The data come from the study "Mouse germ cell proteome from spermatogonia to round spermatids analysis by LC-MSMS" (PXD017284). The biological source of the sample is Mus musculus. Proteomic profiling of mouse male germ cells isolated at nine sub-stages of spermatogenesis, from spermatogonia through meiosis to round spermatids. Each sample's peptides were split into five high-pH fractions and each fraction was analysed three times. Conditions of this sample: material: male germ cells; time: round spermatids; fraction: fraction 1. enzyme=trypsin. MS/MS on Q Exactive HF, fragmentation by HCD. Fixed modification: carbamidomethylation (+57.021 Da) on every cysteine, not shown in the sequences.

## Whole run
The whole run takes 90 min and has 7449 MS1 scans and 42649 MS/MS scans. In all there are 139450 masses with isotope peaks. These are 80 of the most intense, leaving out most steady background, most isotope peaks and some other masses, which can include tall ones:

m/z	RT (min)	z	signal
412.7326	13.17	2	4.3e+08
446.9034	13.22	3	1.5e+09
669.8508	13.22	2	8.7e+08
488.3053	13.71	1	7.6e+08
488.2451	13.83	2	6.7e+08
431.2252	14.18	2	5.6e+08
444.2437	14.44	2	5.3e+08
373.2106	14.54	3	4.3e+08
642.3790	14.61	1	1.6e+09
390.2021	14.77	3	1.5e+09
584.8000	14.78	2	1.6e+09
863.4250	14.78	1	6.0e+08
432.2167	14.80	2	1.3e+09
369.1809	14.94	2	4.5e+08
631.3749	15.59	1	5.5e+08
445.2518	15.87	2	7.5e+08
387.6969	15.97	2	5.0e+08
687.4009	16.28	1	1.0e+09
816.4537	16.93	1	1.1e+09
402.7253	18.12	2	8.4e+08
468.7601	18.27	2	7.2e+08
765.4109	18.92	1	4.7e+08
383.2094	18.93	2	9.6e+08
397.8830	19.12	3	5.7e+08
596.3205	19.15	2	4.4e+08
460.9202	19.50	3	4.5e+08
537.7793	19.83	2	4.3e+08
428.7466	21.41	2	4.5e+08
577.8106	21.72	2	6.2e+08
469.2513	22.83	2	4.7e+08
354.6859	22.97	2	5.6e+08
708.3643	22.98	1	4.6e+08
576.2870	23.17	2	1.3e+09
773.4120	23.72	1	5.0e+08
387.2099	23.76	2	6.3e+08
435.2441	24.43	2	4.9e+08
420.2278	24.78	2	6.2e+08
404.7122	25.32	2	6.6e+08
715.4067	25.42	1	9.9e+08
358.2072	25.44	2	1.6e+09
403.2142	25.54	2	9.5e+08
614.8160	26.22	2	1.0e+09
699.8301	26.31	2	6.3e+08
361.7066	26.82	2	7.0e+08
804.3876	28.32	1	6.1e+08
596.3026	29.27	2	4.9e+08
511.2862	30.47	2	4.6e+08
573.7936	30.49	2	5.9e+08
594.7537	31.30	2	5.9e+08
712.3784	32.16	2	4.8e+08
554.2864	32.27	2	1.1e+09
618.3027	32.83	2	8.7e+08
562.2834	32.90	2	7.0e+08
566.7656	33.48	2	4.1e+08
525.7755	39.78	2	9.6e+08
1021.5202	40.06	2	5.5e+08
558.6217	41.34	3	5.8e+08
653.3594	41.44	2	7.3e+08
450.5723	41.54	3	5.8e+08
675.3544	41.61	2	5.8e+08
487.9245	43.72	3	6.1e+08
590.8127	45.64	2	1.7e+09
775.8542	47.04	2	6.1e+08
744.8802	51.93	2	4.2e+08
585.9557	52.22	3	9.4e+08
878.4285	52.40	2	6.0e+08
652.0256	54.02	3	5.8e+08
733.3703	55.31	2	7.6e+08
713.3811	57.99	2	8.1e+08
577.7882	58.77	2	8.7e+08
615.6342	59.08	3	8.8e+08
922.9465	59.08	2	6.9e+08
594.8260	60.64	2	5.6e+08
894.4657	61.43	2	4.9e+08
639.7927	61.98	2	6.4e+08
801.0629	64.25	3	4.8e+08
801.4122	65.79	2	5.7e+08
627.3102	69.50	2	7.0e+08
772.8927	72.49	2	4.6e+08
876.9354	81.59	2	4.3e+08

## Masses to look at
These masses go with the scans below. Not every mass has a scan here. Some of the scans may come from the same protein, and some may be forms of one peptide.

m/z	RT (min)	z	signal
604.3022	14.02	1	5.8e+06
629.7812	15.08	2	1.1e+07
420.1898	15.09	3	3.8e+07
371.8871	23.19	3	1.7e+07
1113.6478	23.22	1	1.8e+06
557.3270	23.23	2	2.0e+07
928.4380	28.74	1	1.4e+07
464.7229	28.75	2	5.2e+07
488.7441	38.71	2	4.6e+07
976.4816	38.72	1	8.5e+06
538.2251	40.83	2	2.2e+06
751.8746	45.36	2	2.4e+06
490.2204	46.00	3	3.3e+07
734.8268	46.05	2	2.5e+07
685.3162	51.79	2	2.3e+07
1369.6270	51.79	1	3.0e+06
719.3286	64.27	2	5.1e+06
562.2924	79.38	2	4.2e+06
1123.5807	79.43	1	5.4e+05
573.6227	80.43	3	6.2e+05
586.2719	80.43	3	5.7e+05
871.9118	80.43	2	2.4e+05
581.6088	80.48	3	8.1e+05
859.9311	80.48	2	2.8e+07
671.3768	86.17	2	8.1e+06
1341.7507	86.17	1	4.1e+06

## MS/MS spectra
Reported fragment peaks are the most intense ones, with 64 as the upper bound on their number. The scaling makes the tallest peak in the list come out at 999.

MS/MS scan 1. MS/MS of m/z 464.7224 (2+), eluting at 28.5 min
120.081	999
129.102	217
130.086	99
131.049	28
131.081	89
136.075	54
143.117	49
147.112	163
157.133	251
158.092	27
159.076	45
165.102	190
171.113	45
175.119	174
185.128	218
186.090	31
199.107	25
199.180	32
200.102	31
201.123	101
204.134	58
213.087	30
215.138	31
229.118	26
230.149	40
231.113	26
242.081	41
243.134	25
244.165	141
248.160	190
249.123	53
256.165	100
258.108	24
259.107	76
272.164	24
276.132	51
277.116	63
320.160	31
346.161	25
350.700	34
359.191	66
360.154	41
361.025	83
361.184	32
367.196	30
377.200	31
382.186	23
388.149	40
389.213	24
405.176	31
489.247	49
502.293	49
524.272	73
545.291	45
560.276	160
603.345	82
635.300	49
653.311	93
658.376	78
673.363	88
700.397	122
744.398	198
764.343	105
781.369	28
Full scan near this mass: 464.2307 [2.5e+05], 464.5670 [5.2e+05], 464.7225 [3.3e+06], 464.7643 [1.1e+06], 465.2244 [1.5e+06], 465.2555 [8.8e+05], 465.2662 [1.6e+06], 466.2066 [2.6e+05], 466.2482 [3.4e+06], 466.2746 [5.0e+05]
Proposed peptides:
1. FQEFETK (99%)
From: Tudor domain-containing protein 6 (Tdrd6, P61407)
Annotation:
120.081	999	immonium F
129.102	217	y1-H2O+
130.086	99	y1-NH3+
131.049	28	unknown
131.081	89	unknown
136.075	54	unknown
143.117	49	unknown
147.112	163	y1+
157.133	251	unknown
158.092	27	unknown
159.076	45	unknown
165.102	190	unknown
171.113	45	unknown
175.119	174	unknown
185.128	218	unknown
186.090	31	unknown
199.107	25	unknown
199.180	32	unknown
200.102	31	unknown
201.123	101	unknown
204.134	58	unknown
213.087	30	unknown
215.138	31	unknown
229.118	26	unknown
230.149	40	y2-H2O+
231.113	26	unknown
242.081	41	unknown
243.134	25	unknown
244.165	141	unknown
248.160	190	y2+
249.123	53	unknown
256.165	100	unknown
258.108	24	unknown
259.107	76	b2-NH3+
272.164	24	unknown
276.132	51	b2+
277.116	63	unknown
320.160	31	unknown
346.161	25	unknown
350.700	34	unknown
359.191	66	y3-H2O+
360.154	41	unknown
361.025	83	unknown
361.184	32	unknown
367.196	30	unknown
377.200	31	y3+
382.186	23	y6-H2O++
388.149	40	b3-NH3+
389.213	24	unknown
405.176	31	b3+
489.247	49	unknown
502.293	49	unknown
524.272	73	y4+
545.291	45	unknown
560.276	160	unknown
603.345	82	unknown
635.300	49	y5-H2O+
653.311	93	y5+
658.376	78	unknown
673.363	88	unknown
700.397	122	unknown
744.398	198	unknown
764.343	105	y6-NH3+
781.369	28	y6+

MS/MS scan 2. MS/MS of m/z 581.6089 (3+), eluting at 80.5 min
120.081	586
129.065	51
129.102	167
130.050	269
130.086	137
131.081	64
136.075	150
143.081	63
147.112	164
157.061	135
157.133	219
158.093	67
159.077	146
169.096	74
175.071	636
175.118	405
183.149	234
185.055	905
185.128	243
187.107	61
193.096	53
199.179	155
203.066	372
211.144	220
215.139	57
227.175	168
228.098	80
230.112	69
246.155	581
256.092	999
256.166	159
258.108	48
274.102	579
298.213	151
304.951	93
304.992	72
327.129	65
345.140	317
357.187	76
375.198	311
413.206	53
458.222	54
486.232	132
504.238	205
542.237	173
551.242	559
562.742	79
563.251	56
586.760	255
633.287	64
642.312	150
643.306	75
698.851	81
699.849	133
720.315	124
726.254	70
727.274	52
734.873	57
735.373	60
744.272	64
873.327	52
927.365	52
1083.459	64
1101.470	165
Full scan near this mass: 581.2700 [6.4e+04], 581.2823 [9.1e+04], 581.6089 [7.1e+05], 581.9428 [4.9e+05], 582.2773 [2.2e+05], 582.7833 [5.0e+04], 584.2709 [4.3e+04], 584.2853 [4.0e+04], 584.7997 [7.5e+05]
Proposed peptides:
1. DSAALLAPLFSEEEAR with an aluminium ion in place of three protons (+23.958 Da) (unlocalised) (90%)
From: Tudor domain-containing protein 6 (Tdrd6, P61407)
Annotation:
120.081	586	immonium F
129.065	51	unknown
129.102	167	unknown
130.050	269	unknown
130.086	137	unknown
131.081	64	internal SA-CO
136.075	150	unknown
143.081	63	internal AA
147.112	164	unknown
157.061	135	unknown
157.133	219	internal AL-CO
158.093	67	y1-NH3+
159.077	146	internal SA
169.096	74	internal AP
175.071	636	a2+
175.118	405	y1+
183.149	234	internal PL-CO
185.055	905	b2-H2O+
185.128	243	internal AL
187.107	61	unknown
193.096	53	unknown
199.179	155	internal LL-CO
203.066	372	b2+
211.144	220	internal PL
215.139	57	unknown
227.175	168	internal LL
228.098	80	unknown
230.112	69	internal SAA
246.155	581	y2+
256.092	999	b3-H2O+
256.166	159	internal AAL
258.108	48	unknown
274.102	579	b3+
298.213	151	internal ALL
304.951	93	unknown
304.992	72	unknown
327.129	65	b4-H2O+
345.140	317	b4+
357.187	76	y3-H2O+
375.198	311	y3+
413.206	53	unknown
458.222	54	b5+
486.232	132	y4-H2O+
504.238	205	y4+
542.237	173	y9-H2O++
551.242	559	y9++
562.742	79	unknown
563.251	56	unknown
586.760	255	y10++
633.287	64	unknown
642.312	150	unknown
643.306	75	y11++
698.851	81	unknown
699.849	133	y12++
720.315	124	unknown
726.254	70	unknown
727.274	52	unknown
734.873	57	unknown
735.373	60	unknown
744.272	64	y6+
873.327	52	y7-H2O+
927.365	52	unknown
1083.459	64	y9-H2O+
1101.470	165	y9+

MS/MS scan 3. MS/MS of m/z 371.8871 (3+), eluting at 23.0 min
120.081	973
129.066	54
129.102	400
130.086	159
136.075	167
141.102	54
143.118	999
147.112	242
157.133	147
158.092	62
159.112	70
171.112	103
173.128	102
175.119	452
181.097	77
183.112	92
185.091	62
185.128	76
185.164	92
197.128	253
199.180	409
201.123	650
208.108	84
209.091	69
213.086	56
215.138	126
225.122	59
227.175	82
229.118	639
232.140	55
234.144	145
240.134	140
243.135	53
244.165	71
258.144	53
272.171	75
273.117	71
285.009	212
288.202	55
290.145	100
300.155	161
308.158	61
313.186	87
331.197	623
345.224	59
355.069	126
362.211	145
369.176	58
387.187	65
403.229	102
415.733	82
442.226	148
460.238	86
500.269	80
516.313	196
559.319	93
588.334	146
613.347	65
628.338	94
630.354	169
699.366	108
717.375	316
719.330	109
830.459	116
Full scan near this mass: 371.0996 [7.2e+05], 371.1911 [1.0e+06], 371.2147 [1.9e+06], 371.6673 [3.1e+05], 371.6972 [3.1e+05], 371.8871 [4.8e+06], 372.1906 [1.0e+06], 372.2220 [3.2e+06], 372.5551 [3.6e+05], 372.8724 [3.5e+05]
Proposed peptides:
1. GIIIEKEPSK (99%)
From: Tudor domain-containing protein 6 (Tdrd6, P61407)
Annotation:
120.081	973	unknown
129.066	54	unknown
129.102	400	y1-H2O+
130.086	159	y1-NH3+
136.075	167	unknown
141.102	54	unknown
143.118	999	a2+
147.112	242	y1+
157.133	147	unknown
158.092	62	unknown
159.112	70	unknown
171.112	103	b2+
173.128	102	unknown
175.119	452	unknown
181.097	77	unknown
183.112	92	unknown
185.091	62	unknown
185.128	76	unknown
185.164	92	unknown
197.128	253	unknown
199.180	409	unknown
201.123	650	unknown
208.108	84	unknown
209.091	69	unknown
213.086	56	unknown
215.138	126	unknown
225.122	59	unknown
227.175	82	unknown
229.118	639	unknown
232.140	55	unknown
234.144	145	y2+
240.134	140	unknown
243.135	53	unknown
244.165	71	unknown
258.144	53	unknown
272.171	75	unknown
273.117	71	unknown
285.009	212	unknown
288.202	55	unknown
290.145	100	unknown
300.155	161	unknown
308.158	61	unknown
313.186	87	y3-H2O+
331.197	623	y3+
345.224	59	unknown
355.069	126	unknown
362.211	145	unknown
369.176	58	internal EKE-H2O
387.187	65	internal EKE
403.229	102	unknown
415.733	82	y7++
442.226	148	y4-H2O+
460.238	86	y4+
500.269	80	internal IEKE
516.313	196	unknown
559.319	93	unknown
588.334	146	y5+
613.347	65	unknown
628.338	94	unknown
630.354	169	unknown
699.366	108	y6-H2O+
717.375	316	y6+
719.330	109	unknown
830.459	116	y7+

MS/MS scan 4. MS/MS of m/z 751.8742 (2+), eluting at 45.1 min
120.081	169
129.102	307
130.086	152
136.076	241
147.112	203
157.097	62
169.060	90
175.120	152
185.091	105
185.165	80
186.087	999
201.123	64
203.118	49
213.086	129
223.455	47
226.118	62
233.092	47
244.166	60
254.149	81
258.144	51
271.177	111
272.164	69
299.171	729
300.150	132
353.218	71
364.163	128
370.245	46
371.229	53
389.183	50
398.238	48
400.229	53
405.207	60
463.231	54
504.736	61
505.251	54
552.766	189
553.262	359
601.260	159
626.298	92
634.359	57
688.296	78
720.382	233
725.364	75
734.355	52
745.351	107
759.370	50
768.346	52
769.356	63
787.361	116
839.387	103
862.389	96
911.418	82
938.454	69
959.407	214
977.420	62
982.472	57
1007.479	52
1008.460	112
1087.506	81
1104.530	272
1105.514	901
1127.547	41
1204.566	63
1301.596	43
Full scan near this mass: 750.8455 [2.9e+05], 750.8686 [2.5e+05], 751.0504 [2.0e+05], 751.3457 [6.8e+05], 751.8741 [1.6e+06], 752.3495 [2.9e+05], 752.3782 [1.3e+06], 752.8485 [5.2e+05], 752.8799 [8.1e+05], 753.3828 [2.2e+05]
Proposed peptides:
1. ANLVPPYQDSVGN[Deamidated]K (85%)
From: Tudor domain-containing protein 6 (Tdrd6, P61407)
Annotation:
120.081	169	unknown
129.102	307	y1-H2O+
130.086	152	y1-NH3+
136.076	241	immonium Y
147.112	203	y1+
157.097	62	internal VG
169.060	90	b2-NH3+
175.120	152	unknown
185.091	105	unknown
185.165	80	unknown
186.087	999	b2+
201.123	64	unknown
203.118	49	unknown
213.086	129	unknown
223.455	47	unknown
226.118	62	unknown
233.092	47	unknown
244.166	60	unknown
254.149	81	unknown
258.144	51	unknown
271.177	111	a3+
272.164	69	unknown
299.171	729	b3+
300.150	132	unknown
353.218	71	unknown
364.163	128	unknown
370.245	46	a4+
371.229	53	unknown
389.183	50	internal PYQ
398.238	48	b4+
400.229	53	unknown
405.207	60	unknown
463.231	54	unknown
504.736	61	y9++
505.251	54	unknown
552.766	189	unknown
553.262	359	y10++
601.260	159	internal PPYQD
626.298	92	unknown
634.359	57	unknown
688.296	78	internal PPYQDS
720.382	233	unknown
725.364	75	unknown
734.355	52	unknown
745.351	107	unknown
759.370	50	unknown
768.346	52	unknown
769.356	63	unknown
787.361	116	unknown
839.387	103	unknown
862.389	96	unknown
911.418	82	y8+
938.454	69	unknown
959.407	214	unknown
977.420	62	unknown
982.472	57	unknown
1007.479	52	unknown
1008.460	112	y9+
1087.506	81	y10-H2O+
1104.530	272	unknown
1105.514	901	y10+
1127.547	41	unknown
1204.566	63	unknown
1301.596	43	unknown

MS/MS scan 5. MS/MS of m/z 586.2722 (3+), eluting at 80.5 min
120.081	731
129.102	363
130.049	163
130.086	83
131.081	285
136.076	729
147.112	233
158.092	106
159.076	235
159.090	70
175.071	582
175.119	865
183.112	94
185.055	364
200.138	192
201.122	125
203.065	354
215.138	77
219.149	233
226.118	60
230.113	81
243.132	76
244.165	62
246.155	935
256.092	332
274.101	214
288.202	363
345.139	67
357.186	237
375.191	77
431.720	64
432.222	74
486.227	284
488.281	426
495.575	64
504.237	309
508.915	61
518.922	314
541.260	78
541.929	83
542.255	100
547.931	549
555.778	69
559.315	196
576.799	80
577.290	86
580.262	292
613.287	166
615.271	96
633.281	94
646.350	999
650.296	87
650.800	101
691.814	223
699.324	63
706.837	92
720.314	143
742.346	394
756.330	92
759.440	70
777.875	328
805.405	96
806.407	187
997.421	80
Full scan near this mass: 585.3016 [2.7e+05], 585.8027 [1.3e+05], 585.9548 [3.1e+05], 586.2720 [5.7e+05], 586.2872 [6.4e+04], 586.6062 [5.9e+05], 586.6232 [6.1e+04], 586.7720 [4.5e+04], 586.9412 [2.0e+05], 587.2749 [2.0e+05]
Proposed peptides: none found

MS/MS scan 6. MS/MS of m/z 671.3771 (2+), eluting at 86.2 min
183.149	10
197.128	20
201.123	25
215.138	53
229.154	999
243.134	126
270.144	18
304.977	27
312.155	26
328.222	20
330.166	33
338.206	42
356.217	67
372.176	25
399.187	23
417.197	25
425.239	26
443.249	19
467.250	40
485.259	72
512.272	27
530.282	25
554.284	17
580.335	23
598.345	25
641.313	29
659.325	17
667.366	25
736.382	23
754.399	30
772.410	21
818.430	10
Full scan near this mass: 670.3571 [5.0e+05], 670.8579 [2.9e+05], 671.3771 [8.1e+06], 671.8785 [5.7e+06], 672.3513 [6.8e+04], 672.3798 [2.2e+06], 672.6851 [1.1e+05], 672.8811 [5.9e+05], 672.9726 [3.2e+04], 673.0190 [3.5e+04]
Proposed peptides:
1. ELLELSSLEVPL (99%)
From: Tudor domain-containing protein 6 (Tdrd6, P61407)
Annotation:
183.149	10	unknown
197.128	20	internal VP
201.123	25	internal LS
215.138	53	a2+
229.154	999	y2+
243.134	126	b2+
270.144	18	unknown
304.977	27	unknown
312.155	26	internal ELS-H2O
328.222	20	y3+
330.166	33	internal ELS
338.206	42	b3-H2O+
356.217	67	b3+
372.176	25	unknown
399.187	23	unknown
417.197	25	internal ELSS
425.239	26	unknown
443.249	19	internal LELS
467.250	40	b4-H2O+
485.259	72	b4+
512.272	27	unknown
530.282	25	unknown
554.284	17	unknown
580.335	23	b5-H2O+
598.345	25	b5+
641.313	29	unknown
659.325	17	unknown
667.366	25	b6-H2O+
736.382	23	unknown
754.399	30	b7-H2O+
772.410	21	b7+
818.430	10	unknown

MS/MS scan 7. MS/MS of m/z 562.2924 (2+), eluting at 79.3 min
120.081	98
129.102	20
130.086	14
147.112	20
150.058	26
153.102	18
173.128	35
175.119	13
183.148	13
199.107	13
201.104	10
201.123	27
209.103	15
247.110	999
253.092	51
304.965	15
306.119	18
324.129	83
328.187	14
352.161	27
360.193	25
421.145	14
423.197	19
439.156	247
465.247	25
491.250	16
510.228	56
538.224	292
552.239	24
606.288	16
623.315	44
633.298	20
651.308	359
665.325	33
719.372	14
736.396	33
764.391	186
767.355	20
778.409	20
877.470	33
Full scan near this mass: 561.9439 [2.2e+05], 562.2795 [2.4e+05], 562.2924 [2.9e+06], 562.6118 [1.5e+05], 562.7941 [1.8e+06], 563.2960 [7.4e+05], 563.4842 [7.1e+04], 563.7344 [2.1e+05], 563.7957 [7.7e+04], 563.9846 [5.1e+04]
Proposed peptides:
1. DAHDVLLLPM (99%)
From: Tudor domain-containing protein 6 (Tdrd6, P61407)
Annotation:
120.081	98	unknown
129.102	20	unknown
130.086	14	unknown
147.112	20	unknown
150.058	26	y1+
153.102	18	unknown
173.128	35	unknown
175.119	13	unknown
183.148	13	unknown
199.107	13	unknown
201.104	10	unknown
201.123	27	unknown
209.103	15	internal AH
247.110	999	y2+
253.092	51	internal HD
304.965	15	unknown
306.119	18	b3-H2O+
324.129	83	b3+
328.187	14	internal DVL
352.161	27	internal HDV
360.193	25	y3+
421.145	14	b4-H2O+
423.197	19	internal AHDV
439.156	247	b4+
465.247	25	internal HDVL
491.250	16	unknown
510.228	56	a5+
538.224	292	b5+
552.239	24	unknown
606.288	16	unknown
623.315	44	a6+
633.298	20	b6-H2O+
651.308	359	b6+
665.325	33	unknown
719.372	14	unknown
736.396	33	a7+
764.391	186	b7+
767.355	20	unknown
778.409	20	unknown
877.470	33	b8+

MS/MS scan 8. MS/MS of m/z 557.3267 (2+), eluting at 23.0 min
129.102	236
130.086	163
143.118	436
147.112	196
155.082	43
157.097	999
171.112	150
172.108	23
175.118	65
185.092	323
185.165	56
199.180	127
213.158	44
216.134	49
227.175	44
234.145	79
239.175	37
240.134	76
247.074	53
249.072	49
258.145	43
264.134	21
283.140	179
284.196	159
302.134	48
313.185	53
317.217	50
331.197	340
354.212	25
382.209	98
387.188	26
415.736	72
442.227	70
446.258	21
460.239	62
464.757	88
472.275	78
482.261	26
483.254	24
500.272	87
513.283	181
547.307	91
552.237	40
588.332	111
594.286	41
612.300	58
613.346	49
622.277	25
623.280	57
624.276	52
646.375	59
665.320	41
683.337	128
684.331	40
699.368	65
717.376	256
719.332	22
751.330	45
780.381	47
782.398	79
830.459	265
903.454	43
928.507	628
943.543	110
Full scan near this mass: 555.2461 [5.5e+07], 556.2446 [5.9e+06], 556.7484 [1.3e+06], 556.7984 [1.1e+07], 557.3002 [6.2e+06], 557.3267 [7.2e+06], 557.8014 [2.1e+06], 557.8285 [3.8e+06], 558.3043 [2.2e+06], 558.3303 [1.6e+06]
The same neutral mass as scan 3, at another charge and at about the same time. The peaks in common include that scan's y1+, y2+, y3+, y4+, y5+, y6+, y7+ and y7++.
Proposed peptides:
1. GIIIEKEPSK (99%)
From: Tudor domain-containing protein 6 (Tdrd6, P61407)
Annotation:
129.102	236	y1-H2O+
130.086	163	y1-NH3+
143.118	436	a2+
147.112	196	y1+
155.082	43	unknown
157.097	999	unknown
171.112	150	b2+
172.108	23	unknown
175.118	65	unknown
185.092	323	unknown
185.165	56	unknown
199.180	127	unknown
213.158	44	unknown
216.134	49	y2-H2O+
227.175	44	unknown
234.145	79	y2+
239.175	37	unknown
240.134	76	unknown
247.074	53	unknown
249.072	49	unknown
258.145	43	unknown
264.134	21	unknown
283.140	179	unknown
284.196	159	b3+
302.134	48	unknown
313.185	53	y3-H2O+
317.217	50	unknown
331.197	340	y3+
354.212	25	unknown
382.209	98	unknown
387.188	26	internal EKE
415.736	72	y7++
442.227	70	y4-H2O+
446.258	21	unknown
460.239	62	y4+
464.757	88	unknown
472.275	78	y8++
482.261	26	unknown
483.254	24	unknown
500.272	87	internal IEKE
513.283	181	unknown
547.307	91	unknown
552.237	40	unknown
588.332	111	y5+
594.286	41	unknown
612.300	58	unknown
613.346	49	unknown
622.277	25	unknown
623.280	57	unknown
624.276	52	unknown
646.375	59	unknown
665.320	41	unknown
683.337	128	unknown
684.331	40	unknown
699.368	65	y6-H2O+
717.376	256	y6+
719.332	22	unknown
751.330	45	unknown
780.381	47	unknown
782.398	79	unknown
830.459	265	y7+
903.454	43	unknown
928.507	628	unknown
943.543	110	y8+

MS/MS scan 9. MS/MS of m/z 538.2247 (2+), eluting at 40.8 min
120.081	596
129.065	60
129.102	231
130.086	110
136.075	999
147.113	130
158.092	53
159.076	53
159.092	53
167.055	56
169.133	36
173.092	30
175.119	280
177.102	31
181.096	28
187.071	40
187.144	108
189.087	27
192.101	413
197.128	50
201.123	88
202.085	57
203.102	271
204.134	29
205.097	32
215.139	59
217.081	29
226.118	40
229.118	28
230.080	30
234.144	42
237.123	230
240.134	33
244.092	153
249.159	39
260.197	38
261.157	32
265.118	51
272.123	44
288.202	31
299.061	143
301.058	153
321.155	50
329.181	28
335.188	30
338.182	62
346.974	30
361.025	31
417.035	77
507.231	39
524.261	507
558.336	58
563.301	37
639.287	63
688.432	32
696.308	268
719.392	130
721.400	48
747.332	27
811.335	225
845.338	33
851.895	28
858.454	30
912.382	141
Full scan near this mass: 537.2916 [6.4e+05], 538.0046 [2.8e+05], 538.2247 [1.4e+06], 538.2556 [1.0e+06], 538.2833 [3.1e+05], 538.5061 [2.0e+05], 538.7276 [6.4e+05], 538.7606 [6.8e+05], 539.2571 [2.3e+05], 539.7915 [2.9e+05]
Proposed peptides:
1. YTDGN[Deamidated]WYR (99%)
From: Tudor domain-containing protein 6 (Tdrd6, P61407)
Annotation:
120.081	596	unknown
129.065	60	unknown
129.102	231	unknown
130.086	110	unknown
136.075	999	immonium Y
147.113	130	unknown
158.092	53	y1-NH3+
159.076	53	unknown
159.092	53	immonium W
167.055	56	unknown
169.133	36	unknown
173.092	30	unknown
175.119	280	y1+
177.102	31	unknown
181.096	28	unknown
187.071	40	unknown
187.144	108	unknown
189.087	27	internal TD-CO
192.101	413	unknown
197.128	50	unknown
201.123	88	unknown
202.085	57	unknown
203.102	271	unknown
204.134	29	unknown
205.097	32	unknown
215.139	59	unknown
217.081	29	internal TD
226.118	40	unknown
229.118	28	unknown
230.080	30	unknown
234.144	42	unknown
237.123	230	a2+
240.134	33	unknown
244.092	153	unknown
249.159	39	unknown
260.197	38	unknown
261.157	32	unknown
265.118	51	b2+
272.123	44	unknown
288.202	31	unknown
299.061	143	unknown
301.058	153	unknown
321.155	50	y2-NH3+
329.181	28	unknown
335.188	30	unknown
338.182	62	y2+
346.974	30	unknown
361.025	31	unknown
417.035	77	unknown
507.231	39	y3-NH3+
524.261	507	y3+
558.336	58	unknown
563.301	37	unknown
639.287	63	y4+
688.432	32	unknown
696.308	268	y5+
719.392	130	unknown
721.400	48	unknown
747.332	27	unknown
811.335	225	y6+
845.338	33	unknown
851.895	28	unknown
858.454	30	unknown
912.382	141	y7+

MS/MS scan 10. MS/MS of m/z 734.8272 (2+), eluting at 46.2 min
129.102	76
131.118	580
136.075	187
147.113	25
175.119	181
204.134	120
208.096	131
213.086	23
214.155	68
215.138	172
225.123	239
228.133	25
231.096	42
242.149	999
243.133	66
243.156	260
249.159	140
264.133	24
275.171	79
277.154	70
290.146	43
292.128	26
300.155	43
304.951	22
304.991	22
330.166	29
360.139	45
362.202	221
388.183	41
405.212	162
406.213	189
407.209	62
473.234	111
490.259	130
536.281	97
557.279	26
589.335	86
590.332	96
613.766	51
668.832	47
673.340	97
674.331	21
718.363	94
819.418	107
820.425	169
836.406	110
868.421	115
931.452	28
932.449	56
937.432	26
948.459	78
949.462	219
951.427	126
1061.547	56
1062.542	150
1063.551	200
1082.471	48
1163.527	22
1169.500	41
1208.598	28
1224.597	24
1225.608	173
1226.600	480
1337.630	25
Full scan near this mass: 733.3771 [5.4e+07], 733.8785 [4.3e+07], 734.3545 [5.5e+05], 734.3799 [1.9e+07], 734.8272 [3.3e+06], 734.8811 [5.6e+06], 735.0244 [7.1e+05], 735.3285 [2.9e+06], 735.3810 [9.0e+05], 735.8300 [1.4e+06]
Proposed peptides:
1. LEGSMDYHFVDR (99%)
From: Tudor domain-containing protein 6 (Tdrd6, P61407)
Annotation:
129.102	76	unknown
131.118	580	unknown
136.075	187	immonium Y
147.113	25	unknown
175.119	181	y1+
204.134	120	unknown
208.096	131	unknown
213.086	23	unknown
214.155	68	unknown
215.138	172	a2+
225.123	239	b2-H2O+
228.133	25	unknown
231.096	42	unknown
242.149	999	unknown
243.133	66	b2+
243.156	260	unknown
249.159	140	unknown
264.133	24	unknown
275.171	79	unknown
277.154	70	unknown
290.146	43	y2+
292.128	26	unknown
300.155	43	b3+
304.951	22	unknown
304.991	22	unknown
330.166	29	unknown
360.139	45	unknown
362.202	221	unknown
388.183	41	unknown
405.212	162	unknown
406.213	189	unknown
407.209	62	unknown
473.234	111	unknown
490.259	130	unknown
536.281	97	y4+
557.279	26	unknown
589.335	86	unknown
590.332	96	unknown
613.766	51	y10++
668.832	47	unknown
673.340	97	y5+
674.331	21	unknown
718.363	94	unknown
819.418	107	unknown
820.425	169	unknown
836.406	110	y6+
868.421	115	unknown
931.452	28	unknown
932.449	56	unknown
937.432	26	unknown
948.459	78	unknown
949.462	219	unknown
951.427	126	y7+
1061.547	56	unknown
1062.542	150	unknown
1063.551	200	unknown
1082.471	48	y8+
1163.527	22	unknown
1169.500	41	y9+
1208.598	28	unknown
1224.597	24	unknown
1225.608	173	unknown
1226.600	480	unknown
1337.630	25	unknown
Likely interfering peptide: LQYLETEVQSAGK/2 at m/z 733.38, with 147.113 is y1+, 204.134 is y2+, 242.149 is b2+, 275.171 is y3+, 362.202 is y4+, 405.212 is b3+, 490.259 is y5+, 819.418 is y8+, 948.459 is y9+, 1061.547 is y10+

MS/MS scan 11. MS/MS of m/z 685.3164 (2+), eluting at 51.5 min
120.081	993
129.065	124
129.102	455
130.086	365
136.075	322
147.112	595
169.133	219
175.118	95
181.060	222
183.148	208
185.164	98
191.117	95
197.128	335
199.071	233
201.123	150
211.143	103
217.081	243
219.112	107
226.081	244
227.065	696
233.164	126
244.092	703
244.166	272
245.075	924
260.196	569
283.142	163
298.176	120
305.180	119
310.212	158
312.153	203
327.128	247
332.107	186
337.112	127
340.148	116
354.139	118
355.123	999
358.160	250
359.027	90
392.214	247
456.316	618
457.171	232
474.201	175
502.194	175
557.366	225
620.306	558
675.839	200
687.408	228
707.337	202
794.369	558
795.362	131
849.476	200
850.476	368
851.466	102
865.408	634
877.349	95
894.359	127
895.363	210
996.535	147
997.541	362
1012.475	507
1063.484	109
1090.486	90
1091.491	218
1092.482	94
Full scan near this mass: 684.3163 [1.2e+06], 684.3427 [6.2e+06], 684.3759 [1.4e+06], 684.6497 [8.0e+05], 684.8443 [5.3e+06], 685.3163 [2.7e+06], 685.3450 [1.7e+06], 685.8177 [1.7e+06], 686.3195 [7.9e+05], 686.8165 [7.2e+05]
Proposed peptides:
1. EDIFASSPMSGTK (99%)
From: Tudor domain-containing protein 6 (Tdrd6, P61407)
Annotation:
120.081	993	immonium F
129.065	124	unknown
129.102	455	y1-H2O+
130.086	365	y1-NH3+
136.075	322	unknown
147.112	595	y1+
169.133	219	unknown
175.118	95	unknown
181.060	222	unknown
183.148	208	unknown
185.164	98	unknown
191.117	95	unknown
197.128	335	unknown
199.071	233	unknown
201.123	150	unknown
211.143	103	unknown
217.081	243	a2+
219.112	107	unknown
226.081	244	unknown
227.065	696	b2-H2O+
233.164	126	unknown
244.092	703	unknown
244.166	272	unknown
245.075	924	b2+
260.196	569	unknown
283.142	163	unknown
298.176	120	unknown
305.180	119	y3+
310.212	158	unknown
312.153	203	unknown
327.128	247	unknown
332.107	186	unknown
337.112	127	unknown
340.148	116	b3-H2O+
354.139	118	unknown
355.123	999	unknown
358.160	250	b3+
359.027	90	unknown
392.214	247	y4+
456.316	618	unknown
457.171	232	unknown
474.201	175	internal PMSGT
502.194	175	unknown
557.366	225	unknown
620.306	558	y6+
675.839	200	unknown
687.408	228	unknown
707.337	202	y7+
794.369	558	y8+
795.362	131	unknown
849.476	200	unknown
850.476	368	unknown
851.466	102	unknown
865.408	634	y9+
877.349	95	unknown
894.359	127	unknown
895.363	210	unknown
996.535	147	unknown
997.541	362	unknown
1012.475	507	y10+
1063.484	109	unknown
1090.486	90	unknown
1091.491	218	unknown
1092.482	94	unknown

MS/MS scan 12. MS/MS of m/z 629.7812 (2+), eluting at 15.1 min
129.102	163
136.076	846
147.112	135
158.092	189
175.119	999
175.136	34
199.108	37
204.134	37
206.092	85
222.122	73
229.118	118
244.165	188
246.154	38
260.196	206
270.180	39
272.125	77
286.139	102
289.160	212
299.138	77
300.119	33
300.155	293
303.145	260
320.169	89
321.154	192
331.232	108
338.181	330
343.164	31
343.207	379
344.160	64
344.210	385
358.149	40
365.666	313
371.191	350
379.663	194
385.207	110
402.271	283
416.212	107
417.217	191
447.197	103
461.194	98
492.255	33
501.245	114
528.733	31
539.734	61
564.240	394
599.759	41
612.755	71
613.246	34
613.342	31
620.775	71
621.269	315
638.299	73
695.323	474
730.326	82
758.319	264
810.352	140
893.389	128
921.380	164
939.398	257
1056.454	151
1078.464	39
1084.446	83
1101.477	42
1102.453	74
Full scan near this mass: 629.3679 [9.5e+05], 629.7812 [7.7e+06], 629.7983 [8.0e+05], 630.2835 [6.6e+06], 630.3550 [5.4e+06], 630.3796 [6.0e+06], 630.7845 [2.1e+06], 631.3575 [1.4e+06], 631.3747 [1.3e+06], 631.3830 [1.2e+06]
Proposed peptides:
1. YREDGHYYR (99%)
From: Tudor domain-containing protein 6 (Tdrd6, P61407)
Annotation:
129.102	163	unknown
136.076	846	immonium Y
147.112	135	unknown
158.092	189	y1-NH3+
175.119	999	y1+
175.136	34	unknown
199.108	37	unknown
204.134	37	unknown
206.092	85	unknown
222.122	73	unknown
229.118	118	unknown
244.165	188	unknown
246.154	38	unknown
260.196	206	unknown
270.180	39	unknown
272.125	77	unknown
286.139	102	unknown
289.160	212	unknown
299.138	77	unknown
300.119	33	unknown
300.155	293	unknown
303.145	260	b2-NH3+
320.169	89	b2+
321.154	192	y2-NH3+
331.232	108	unknown
338.181	330	y2+
343.164	31	unknown
343.207	379	unknown
344.160	64	unknown
344.210	385	unknown
358.149	40	internal GHY
365.666	313	unknown
371.191	350	unknown
379.663	194	b6++
385.207	110	unknown
402.271	283	unknown
416.212	107	unknown
417.217	191	unknown
447.197	103	unknown
461.194	98	b7++
492.255	33	unknown
501.245	114	y3+
528.733	31	unknown
539.734	61	y8-NH3++
564.240	394	b4+
599.759	41	unknown
612.755	71	unknown
613.246	34	unknown
613.342	31	unknown
620.775	71	precursor-H2O++
621.269	315	unknown
638.299	73	y4+
695.323	474	y5+
730.326	82	a6+
758.319	264	b6+
810.352	140	y6+
893.389	128	a7+
921.380	164	b7+
939.398	257	y7+
1056.454	151	a8+
1078.464	39	y8-NH3+
1084.446	83	b8+
1101.477	42	unknown
1102.453	74	unknown

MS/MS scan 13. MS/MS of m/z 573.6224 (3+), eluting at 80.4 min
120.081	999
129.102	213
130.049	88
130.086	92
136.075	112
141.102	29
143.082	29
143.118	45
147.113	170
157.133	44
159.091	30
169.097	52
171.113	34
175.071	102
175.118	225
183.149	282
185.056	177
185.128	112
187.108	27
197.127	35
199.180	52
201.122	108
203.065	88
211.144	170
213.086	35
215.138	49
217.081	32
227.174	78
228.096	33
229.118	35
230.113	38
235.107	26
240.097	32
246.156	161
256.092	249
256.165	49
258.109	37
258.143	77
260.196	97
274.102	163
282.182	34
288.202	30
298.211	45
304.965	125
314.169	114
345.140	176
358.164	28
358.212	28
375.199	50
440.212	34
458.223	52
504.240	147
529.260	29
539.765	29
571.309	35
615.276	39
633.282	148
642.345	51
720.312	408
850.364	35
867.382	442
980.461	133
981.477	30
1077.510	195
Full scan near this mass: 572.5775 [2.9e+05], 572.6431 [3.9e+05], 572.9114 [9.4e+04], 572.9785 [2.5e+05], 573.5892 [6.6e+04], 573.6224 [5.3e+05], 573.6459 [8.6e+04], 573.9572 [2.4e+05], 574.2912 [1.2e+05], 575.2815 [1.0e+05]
Relative to scan 2, the neutral mass is about 23.96 Da lighter. The peaks in common include scan 2's b2+, b3+, b4+, b5+, y1+, y2+, y3+ and y4+. Shifted by that mass: scan 2's y6+ to 720.312, y9+ to 1077.510.
Proposed peptides:
1. DSAALLAPLFSEEEAR (99%)
From: Tudor domain-containing protein 6 (Tdrd6, P61407)
Annotation:
120.081	999	immonium F
129.102	213	unknown
130.049	88	unknown
130.086	92	unknown
136.075	112	unknown
141.102	29	internal AP-CO
143.082	29	internal AA
143.118	45	unknown
147.113	170	unknown
157.133	44	internal AL-CO
159.091	30	unknown
169.097	52	internal AP
171.113	34	unknown
175.071	102	a2+
175.118	225	y1+
183.149	282	internal PL-CO
185.056	177	b2-H2O+
185.128	112	internal AL
187.108	27	unknown
197.127	35	unknown
199.180	52	internal LL-CO
201.122	108	unknown
203.065	88	b2+
211.144	170	internal PL
213.086	35	unknown
215.138	49	unknown
217.081	32	internal SE
227.174	78	internal LL
228.096	33	unknown
229.118	35	unknown
230.113	38	internal SAA
235.107	26	internal FS
240.097	32	unknown
246.156	161	y2+
256.092	249	b3-H2O+
256.165	49	internal AAL
258.109	37	unknown
258.143	77	unknown
260.196	97	unknown
274.102	163	b3+
282.182	34	internal LAP
288.202	30	unknown
298.211	45	internal ALL
304.965	125	unknown
314.169	114	unknown
345.140	176	b4+
358.164	28	unknown
358.212	28	internal PLF
375.199	50	y3+
440.212	34	b5-H2O+
458.223	52	b5+
504.240	147	y4+
529.260	29	unknown
539.765	29	unknown
571.309	35	b6+
615.276	39	y5-H2O+
633.282	148	y5+
642.345	51	b7+
720.312	408	y6+
850.364	35	y7-NH3+
867.382	442	y7+
980.461	133	y8+
981.477	30	unknown
1077.510	195	y9+

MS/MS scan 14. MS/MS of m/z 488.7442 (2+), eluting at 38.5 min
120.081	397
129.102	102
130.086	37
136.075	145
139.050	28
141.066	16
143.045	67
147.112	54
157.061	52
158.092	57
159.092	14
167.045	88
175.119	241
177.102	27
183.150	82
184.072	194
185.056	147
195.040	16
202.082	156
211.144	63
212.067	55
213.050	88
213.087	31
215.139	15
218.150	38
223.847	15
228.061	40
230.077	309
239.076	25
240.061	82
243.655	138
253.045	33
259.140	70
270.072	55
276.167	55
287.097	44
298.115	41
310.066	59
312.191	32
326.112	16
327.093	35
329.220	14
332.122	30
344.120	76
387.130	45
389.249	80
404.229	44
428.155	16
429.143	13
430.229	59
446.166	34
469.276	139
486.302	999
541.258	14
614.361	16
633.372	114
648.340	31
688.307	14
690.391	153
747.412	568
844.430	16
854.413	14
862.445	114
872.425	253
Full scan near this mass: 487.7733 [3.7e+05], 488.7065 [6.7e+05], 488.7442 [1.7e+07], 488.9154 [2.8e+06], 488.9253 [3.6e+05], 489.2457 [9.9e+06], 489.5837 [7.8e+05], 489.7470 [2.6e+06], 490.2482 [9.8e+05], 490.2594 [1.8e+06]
Proposed peptides:
1. NDGGFPLTR (99%)
From: Tudor domain-containing protein 6 (Tdrd6, P61407)
Annotation:
120.081	397	immonium F
129.102	102	unknown
130.086	37	unknown
136.075	145	unknown
139.050	28	unknown
141.066	16	unknown
143.045	67	unknown
147.112	54	unknown
157.061	52	unknown
158.092	57	y1-NH3+
159.092	14	unknown
167.045	88	unknown
175.119	241	y1+
177.102	27	unknown
183.150	82	internal PL-CO
184.072	194	unknown
185.056	147	unknown
195.040	16	unknown
202.082	156	a2+
211.144	63	internal PL
212.067	55	b2-H2O+
213.050	88	b2-NH3+
213.087	31	unknown
215.139	15	internal LT
218.150	38	unknown
223.847	15	unknown
228.061	40	unknown
230.077	309	b2+
239.076	25	unknown
240.061	82	unknown
243.655	138	y4++
253.045	33	unknown
259.140	70	y2-NH3+
270.072	55	b3-NH3+
276.167	55	y2+
287.097	44	b3+
298.115	41	unknown
310.066	59	unknown
312.191	32	internal PLT
326.112	16	b4-H2O+
327.093	35	b4-NH3+
329.220	14	unknown
332.122	30	unknown
344.120	76	b4+
387.130	45	unknown
389.249	80	y3+
404.229	44	unknown
428.155	16	unknown
429.143	13	unknown
430.229	59	unknown
446.166	34	unknown
469.276	139	y4-NH3+
486.302	999	y4+
541.258	14	unknown
614.361	16	unknown
633.372	114	y5+
648.340	31	unknown
688.307	14	unknown
690.391	153	y6+
747.412	568	y7+
844.430	16	y8-H2O+
854.413	14	unknown
862.445	114	y8+
872.425	253	unknown

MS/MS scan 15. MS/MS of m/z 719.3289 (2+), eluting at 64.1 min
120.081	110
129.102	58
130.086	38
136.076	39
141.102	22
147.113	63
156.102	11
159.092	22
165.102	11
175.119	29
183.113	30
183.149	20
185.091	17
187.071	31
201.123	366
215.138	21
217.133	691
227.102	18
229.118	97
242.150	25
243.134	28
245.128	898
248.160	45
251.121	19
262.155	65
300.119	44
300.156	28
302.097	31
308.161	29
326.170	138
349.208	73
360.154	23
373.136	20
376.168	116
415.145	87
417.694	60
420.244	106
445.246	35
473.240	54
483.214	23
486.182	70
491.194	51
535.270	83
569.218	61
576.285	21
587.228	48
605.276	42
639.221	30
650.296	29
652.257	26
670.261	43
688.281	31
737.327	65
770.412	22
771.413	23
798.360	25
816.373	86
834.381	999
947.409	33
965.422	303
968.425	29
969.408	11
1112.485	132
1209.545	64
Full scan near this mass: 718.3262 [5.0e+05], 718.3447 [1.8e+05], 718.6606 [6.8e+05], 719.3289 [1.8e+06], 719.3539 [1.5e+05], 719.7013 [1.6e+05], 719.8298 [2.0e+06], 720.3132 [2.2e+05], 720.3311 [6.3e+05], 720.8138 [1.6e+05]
Proposed peptides:
1. DLPFMPSDDATTK (99%)
From: Tudor domain-containing protein 6 (Tdrd6, P61407)
Annotation:
120.081	110	immonium F
129.102	58	y1-H2O+
130.086	38	y1-NH3+
136.076	39	unknown
141.102	22	unknown
147.113	63	y1+
156.102	11	unknown
159.092	22	unknown
165.102	11	unknown
175.119	29	unknown
183.113	30	unknown
183.149	20	unknown
185.091	17	internal PS
187.071	31	internal DA
201.123	366	a2+
215.138	21	unknown
217.133	691	internal PF-CO
227.102	18	unknown
229.118	97	b2+
242.150	25	unknown
243.134	28	unknown
245.128	898	internal PF
248.160	45	y2+
251.121	19	unknown
262.155	65	unknown
300.119	44	internal PSD
300.156	28	unknown
302.097	31	internal DDA
308.161	29	b3-H2O+
326.170	138	b3+
349.208	73	y3+
360.154	23	unknown
373.136	20	unknown
376.168	116	internal PFM
415.145	87	internal PSDD
417.694	60	y8++
420.244	106	y4+
445.246	35	a4+
473.240	54	b4+
483.214	23	y9++
486.182	70	internal PSDDA
491.194	51	unknown
535.270	83	y5+
569.218	61	unknown
576.285	21	unknown
587.228	48	internal PSDDAT
605.276	42	y11++
639.221	30	unknown
650.296	29	y6+
652.257	26	unknown
670.261	43	unknown
688.281	31	unknown
737.327	65	y7+
770.412	22	unknown
771.413	23	unknown
798.360	25	unknown
816.373	86	y8-H2O+
834.381	999	y8+
947.409	33	y9-H2O+
965.422	303	y9+
968.425	29	unknown
969.408	11	unknown
1112.485	132	y10+
1209.545	64	y11+

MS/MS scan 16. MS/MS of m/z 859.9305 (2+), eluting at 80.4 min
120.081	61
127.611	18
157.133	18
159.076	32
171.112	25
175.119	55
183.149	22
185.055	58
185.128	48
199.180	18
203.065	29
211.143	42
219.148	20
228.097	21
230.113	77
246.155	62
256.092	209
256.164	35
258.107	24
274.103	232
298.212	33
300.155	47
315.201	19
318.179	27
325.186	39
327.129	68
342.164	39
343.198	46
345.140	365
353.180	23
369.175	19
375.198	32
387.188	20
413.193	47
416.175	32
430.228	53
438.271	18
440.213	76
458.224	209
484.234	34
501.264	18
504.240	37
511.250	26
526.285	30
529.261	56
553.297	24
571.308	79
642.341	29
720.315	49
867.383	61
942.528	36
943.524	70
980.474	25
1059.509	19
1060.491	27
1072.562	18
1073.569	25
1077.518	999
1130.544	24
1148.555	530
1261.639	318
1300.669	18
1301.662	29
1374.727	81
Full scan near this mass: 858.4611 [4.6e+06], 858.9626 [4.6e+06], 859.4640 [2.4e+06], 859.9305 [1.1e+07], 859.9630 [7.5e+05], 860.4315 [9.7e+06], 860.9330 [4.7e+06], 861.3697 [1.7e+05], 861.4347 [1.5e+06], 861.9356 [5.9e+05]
The same neutral mass as scan 13, at another charge and at about the same time. Recurring here: scan 13's y1+, y2+, y3+, y4+, y6+, y7+, y8+ and y9+.
Proposed peptides:
1. DSAALLAPLFSEEEAR (99%)
From: Tudor domain-containing protein 6 (Tdrd6, P61407)
Annotation:
120.081	61	immonium F
127.611	18	unknown
157.133	18	internal AL-CO
159.076	32	internal SA
171.112	25	unknown
175.119	55	y1+
183.149	22	internal PL-CO
185.055	58	b2-H2O+
185.128	48	internal AL
199.180	18	unknown
203.065	29	b2+
211.143	42	internal PL
219.148	20	unknown
228.097	21	unknown
230.113	77	internal SAA
246.155	62	y2+
256.092	209	b3-H2O+
256.164	35	internal AAL
258.107	24	unknown
274.103	232	b3+
298.212	33	internal ALL
300.155	47	unknown
315.201	19	unknown
318.179	27	unknown
325.186	39	unknown
327.129	68	b4-H2O+
342.164	39	unknown
343.198	46	internal SAAL
345.140	365	b4+
353.180	23	unknown
369.175	19	unknown
375.198	32	y3+
387.188	20	unknown
413.193	47	unknown
416.175	32	unknown
430.228	53	a5+
438.271	18	unknown
440.213	76	b5-H2O+
458.224	209	b5+
484.234	34	unknown
501.264	18	unknown
504.240	37	y4+
511.250	26	unknown
526.285	30	unknown
529.261	56	unknown
553.297	24	b6-H2O+
571.308	79	b6+
642.341	29	b7+
720.315	49	y6+
867.383	61	y7+
942.528	36	unknown
943.524	70	unknown
980.474	25	y8+
1059.509	19	y9-H2O+
1060.491	27	y9-NH3+
1072.562	18	unknown
1073.569	25	unknown
1077.518	999	y9+
1130.544	24	y10-H2O+
1148.555	530	y10+
1261.639	318	y11+
1300.669	18	unknown
1301.662	29	unknown
1374.727	81	y12+

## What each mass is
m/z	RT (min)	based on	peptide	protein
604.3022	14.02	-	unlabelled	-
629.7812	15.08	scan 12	YREDGHYYR	Tdrd6
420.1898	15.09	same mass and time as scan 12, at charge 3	YREDGHYYR	Tdrd6
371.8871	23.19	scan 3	GIIIEKEPSK	Tdrd6
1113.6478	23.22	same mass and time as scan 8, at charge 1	GIIIEKEPSK	Tdrd6
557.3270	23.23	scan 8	GIIIEKEPSK	Tdrd6
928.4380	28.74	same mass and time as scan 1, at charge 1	FQEFETK	Tdrd6
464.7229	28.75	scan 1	FQEFETK	Tdrd6
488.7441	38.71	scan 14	NDGGFPLTR	Tdrd6
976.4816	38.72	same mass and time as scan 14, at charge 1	NDGGFPLTR	Tdrd6
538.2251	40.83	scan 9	YTDGN[Deamidated]WYR	Tdrd6
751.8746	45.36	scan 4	ANLVPPYQDSVGN[Deamidated]K	Tdrd6
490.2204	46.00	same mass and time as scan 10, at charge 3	LEGSMDYHFVDR	Tdrd6
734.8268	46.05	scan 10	LEGSMDYHFVDR	Tdrd6
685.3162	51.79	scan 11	EDIFASSPMSGTK	Tdrd6
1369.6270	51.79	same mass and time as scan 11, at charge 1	EDIFASSPMSGTK	Tdrd6
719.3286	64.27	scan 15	DLPFMPSDDATTK	Tdrd6
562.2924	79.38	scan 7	DAHDVLLLPM	Tdrd6
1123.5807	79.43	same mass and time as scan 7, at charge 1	DAHDVLLLPM	Tdrd6
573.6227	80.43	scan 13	DSAALLAPLFSEEEAR	Tdrd6
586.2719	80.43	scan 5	unlabelled	-
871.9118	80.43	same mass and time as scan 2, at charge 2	DSAALLAPLFSEEEAR with an aluminium ion in place of three protons (+23.958 Da); the site is not settled	Tdrd6
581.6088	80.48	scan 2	DSAALLAPLFSEEEAR plus an aluminium ion in place of three protons (+23.958 Da), site not determined	Tdrd6
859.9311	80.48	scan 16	DSAALLAPLFSEEEAR	Tdrd6
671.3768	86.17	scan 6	ELLELSSLEVPL	Tdrd6
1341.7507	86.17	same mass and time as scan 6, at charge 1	ELLELSSLEVPL	Tdrd6

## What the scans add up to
- Scans 1, 2, 3, 4, 6, 7, 8, 9, 10, 11, 12, 13, 14, 15 and 16: 12 peptides of Tudor domain-containing protein 6 (Tdrd6, P61407). These scans cover residues 674-680, 1049-1066, 1088-1097, 1239-1261, 1265-1277, 1581-1589, 1795-1806, 1830-1841, 1991-2006 and 2097-2109 of its 2134 residues.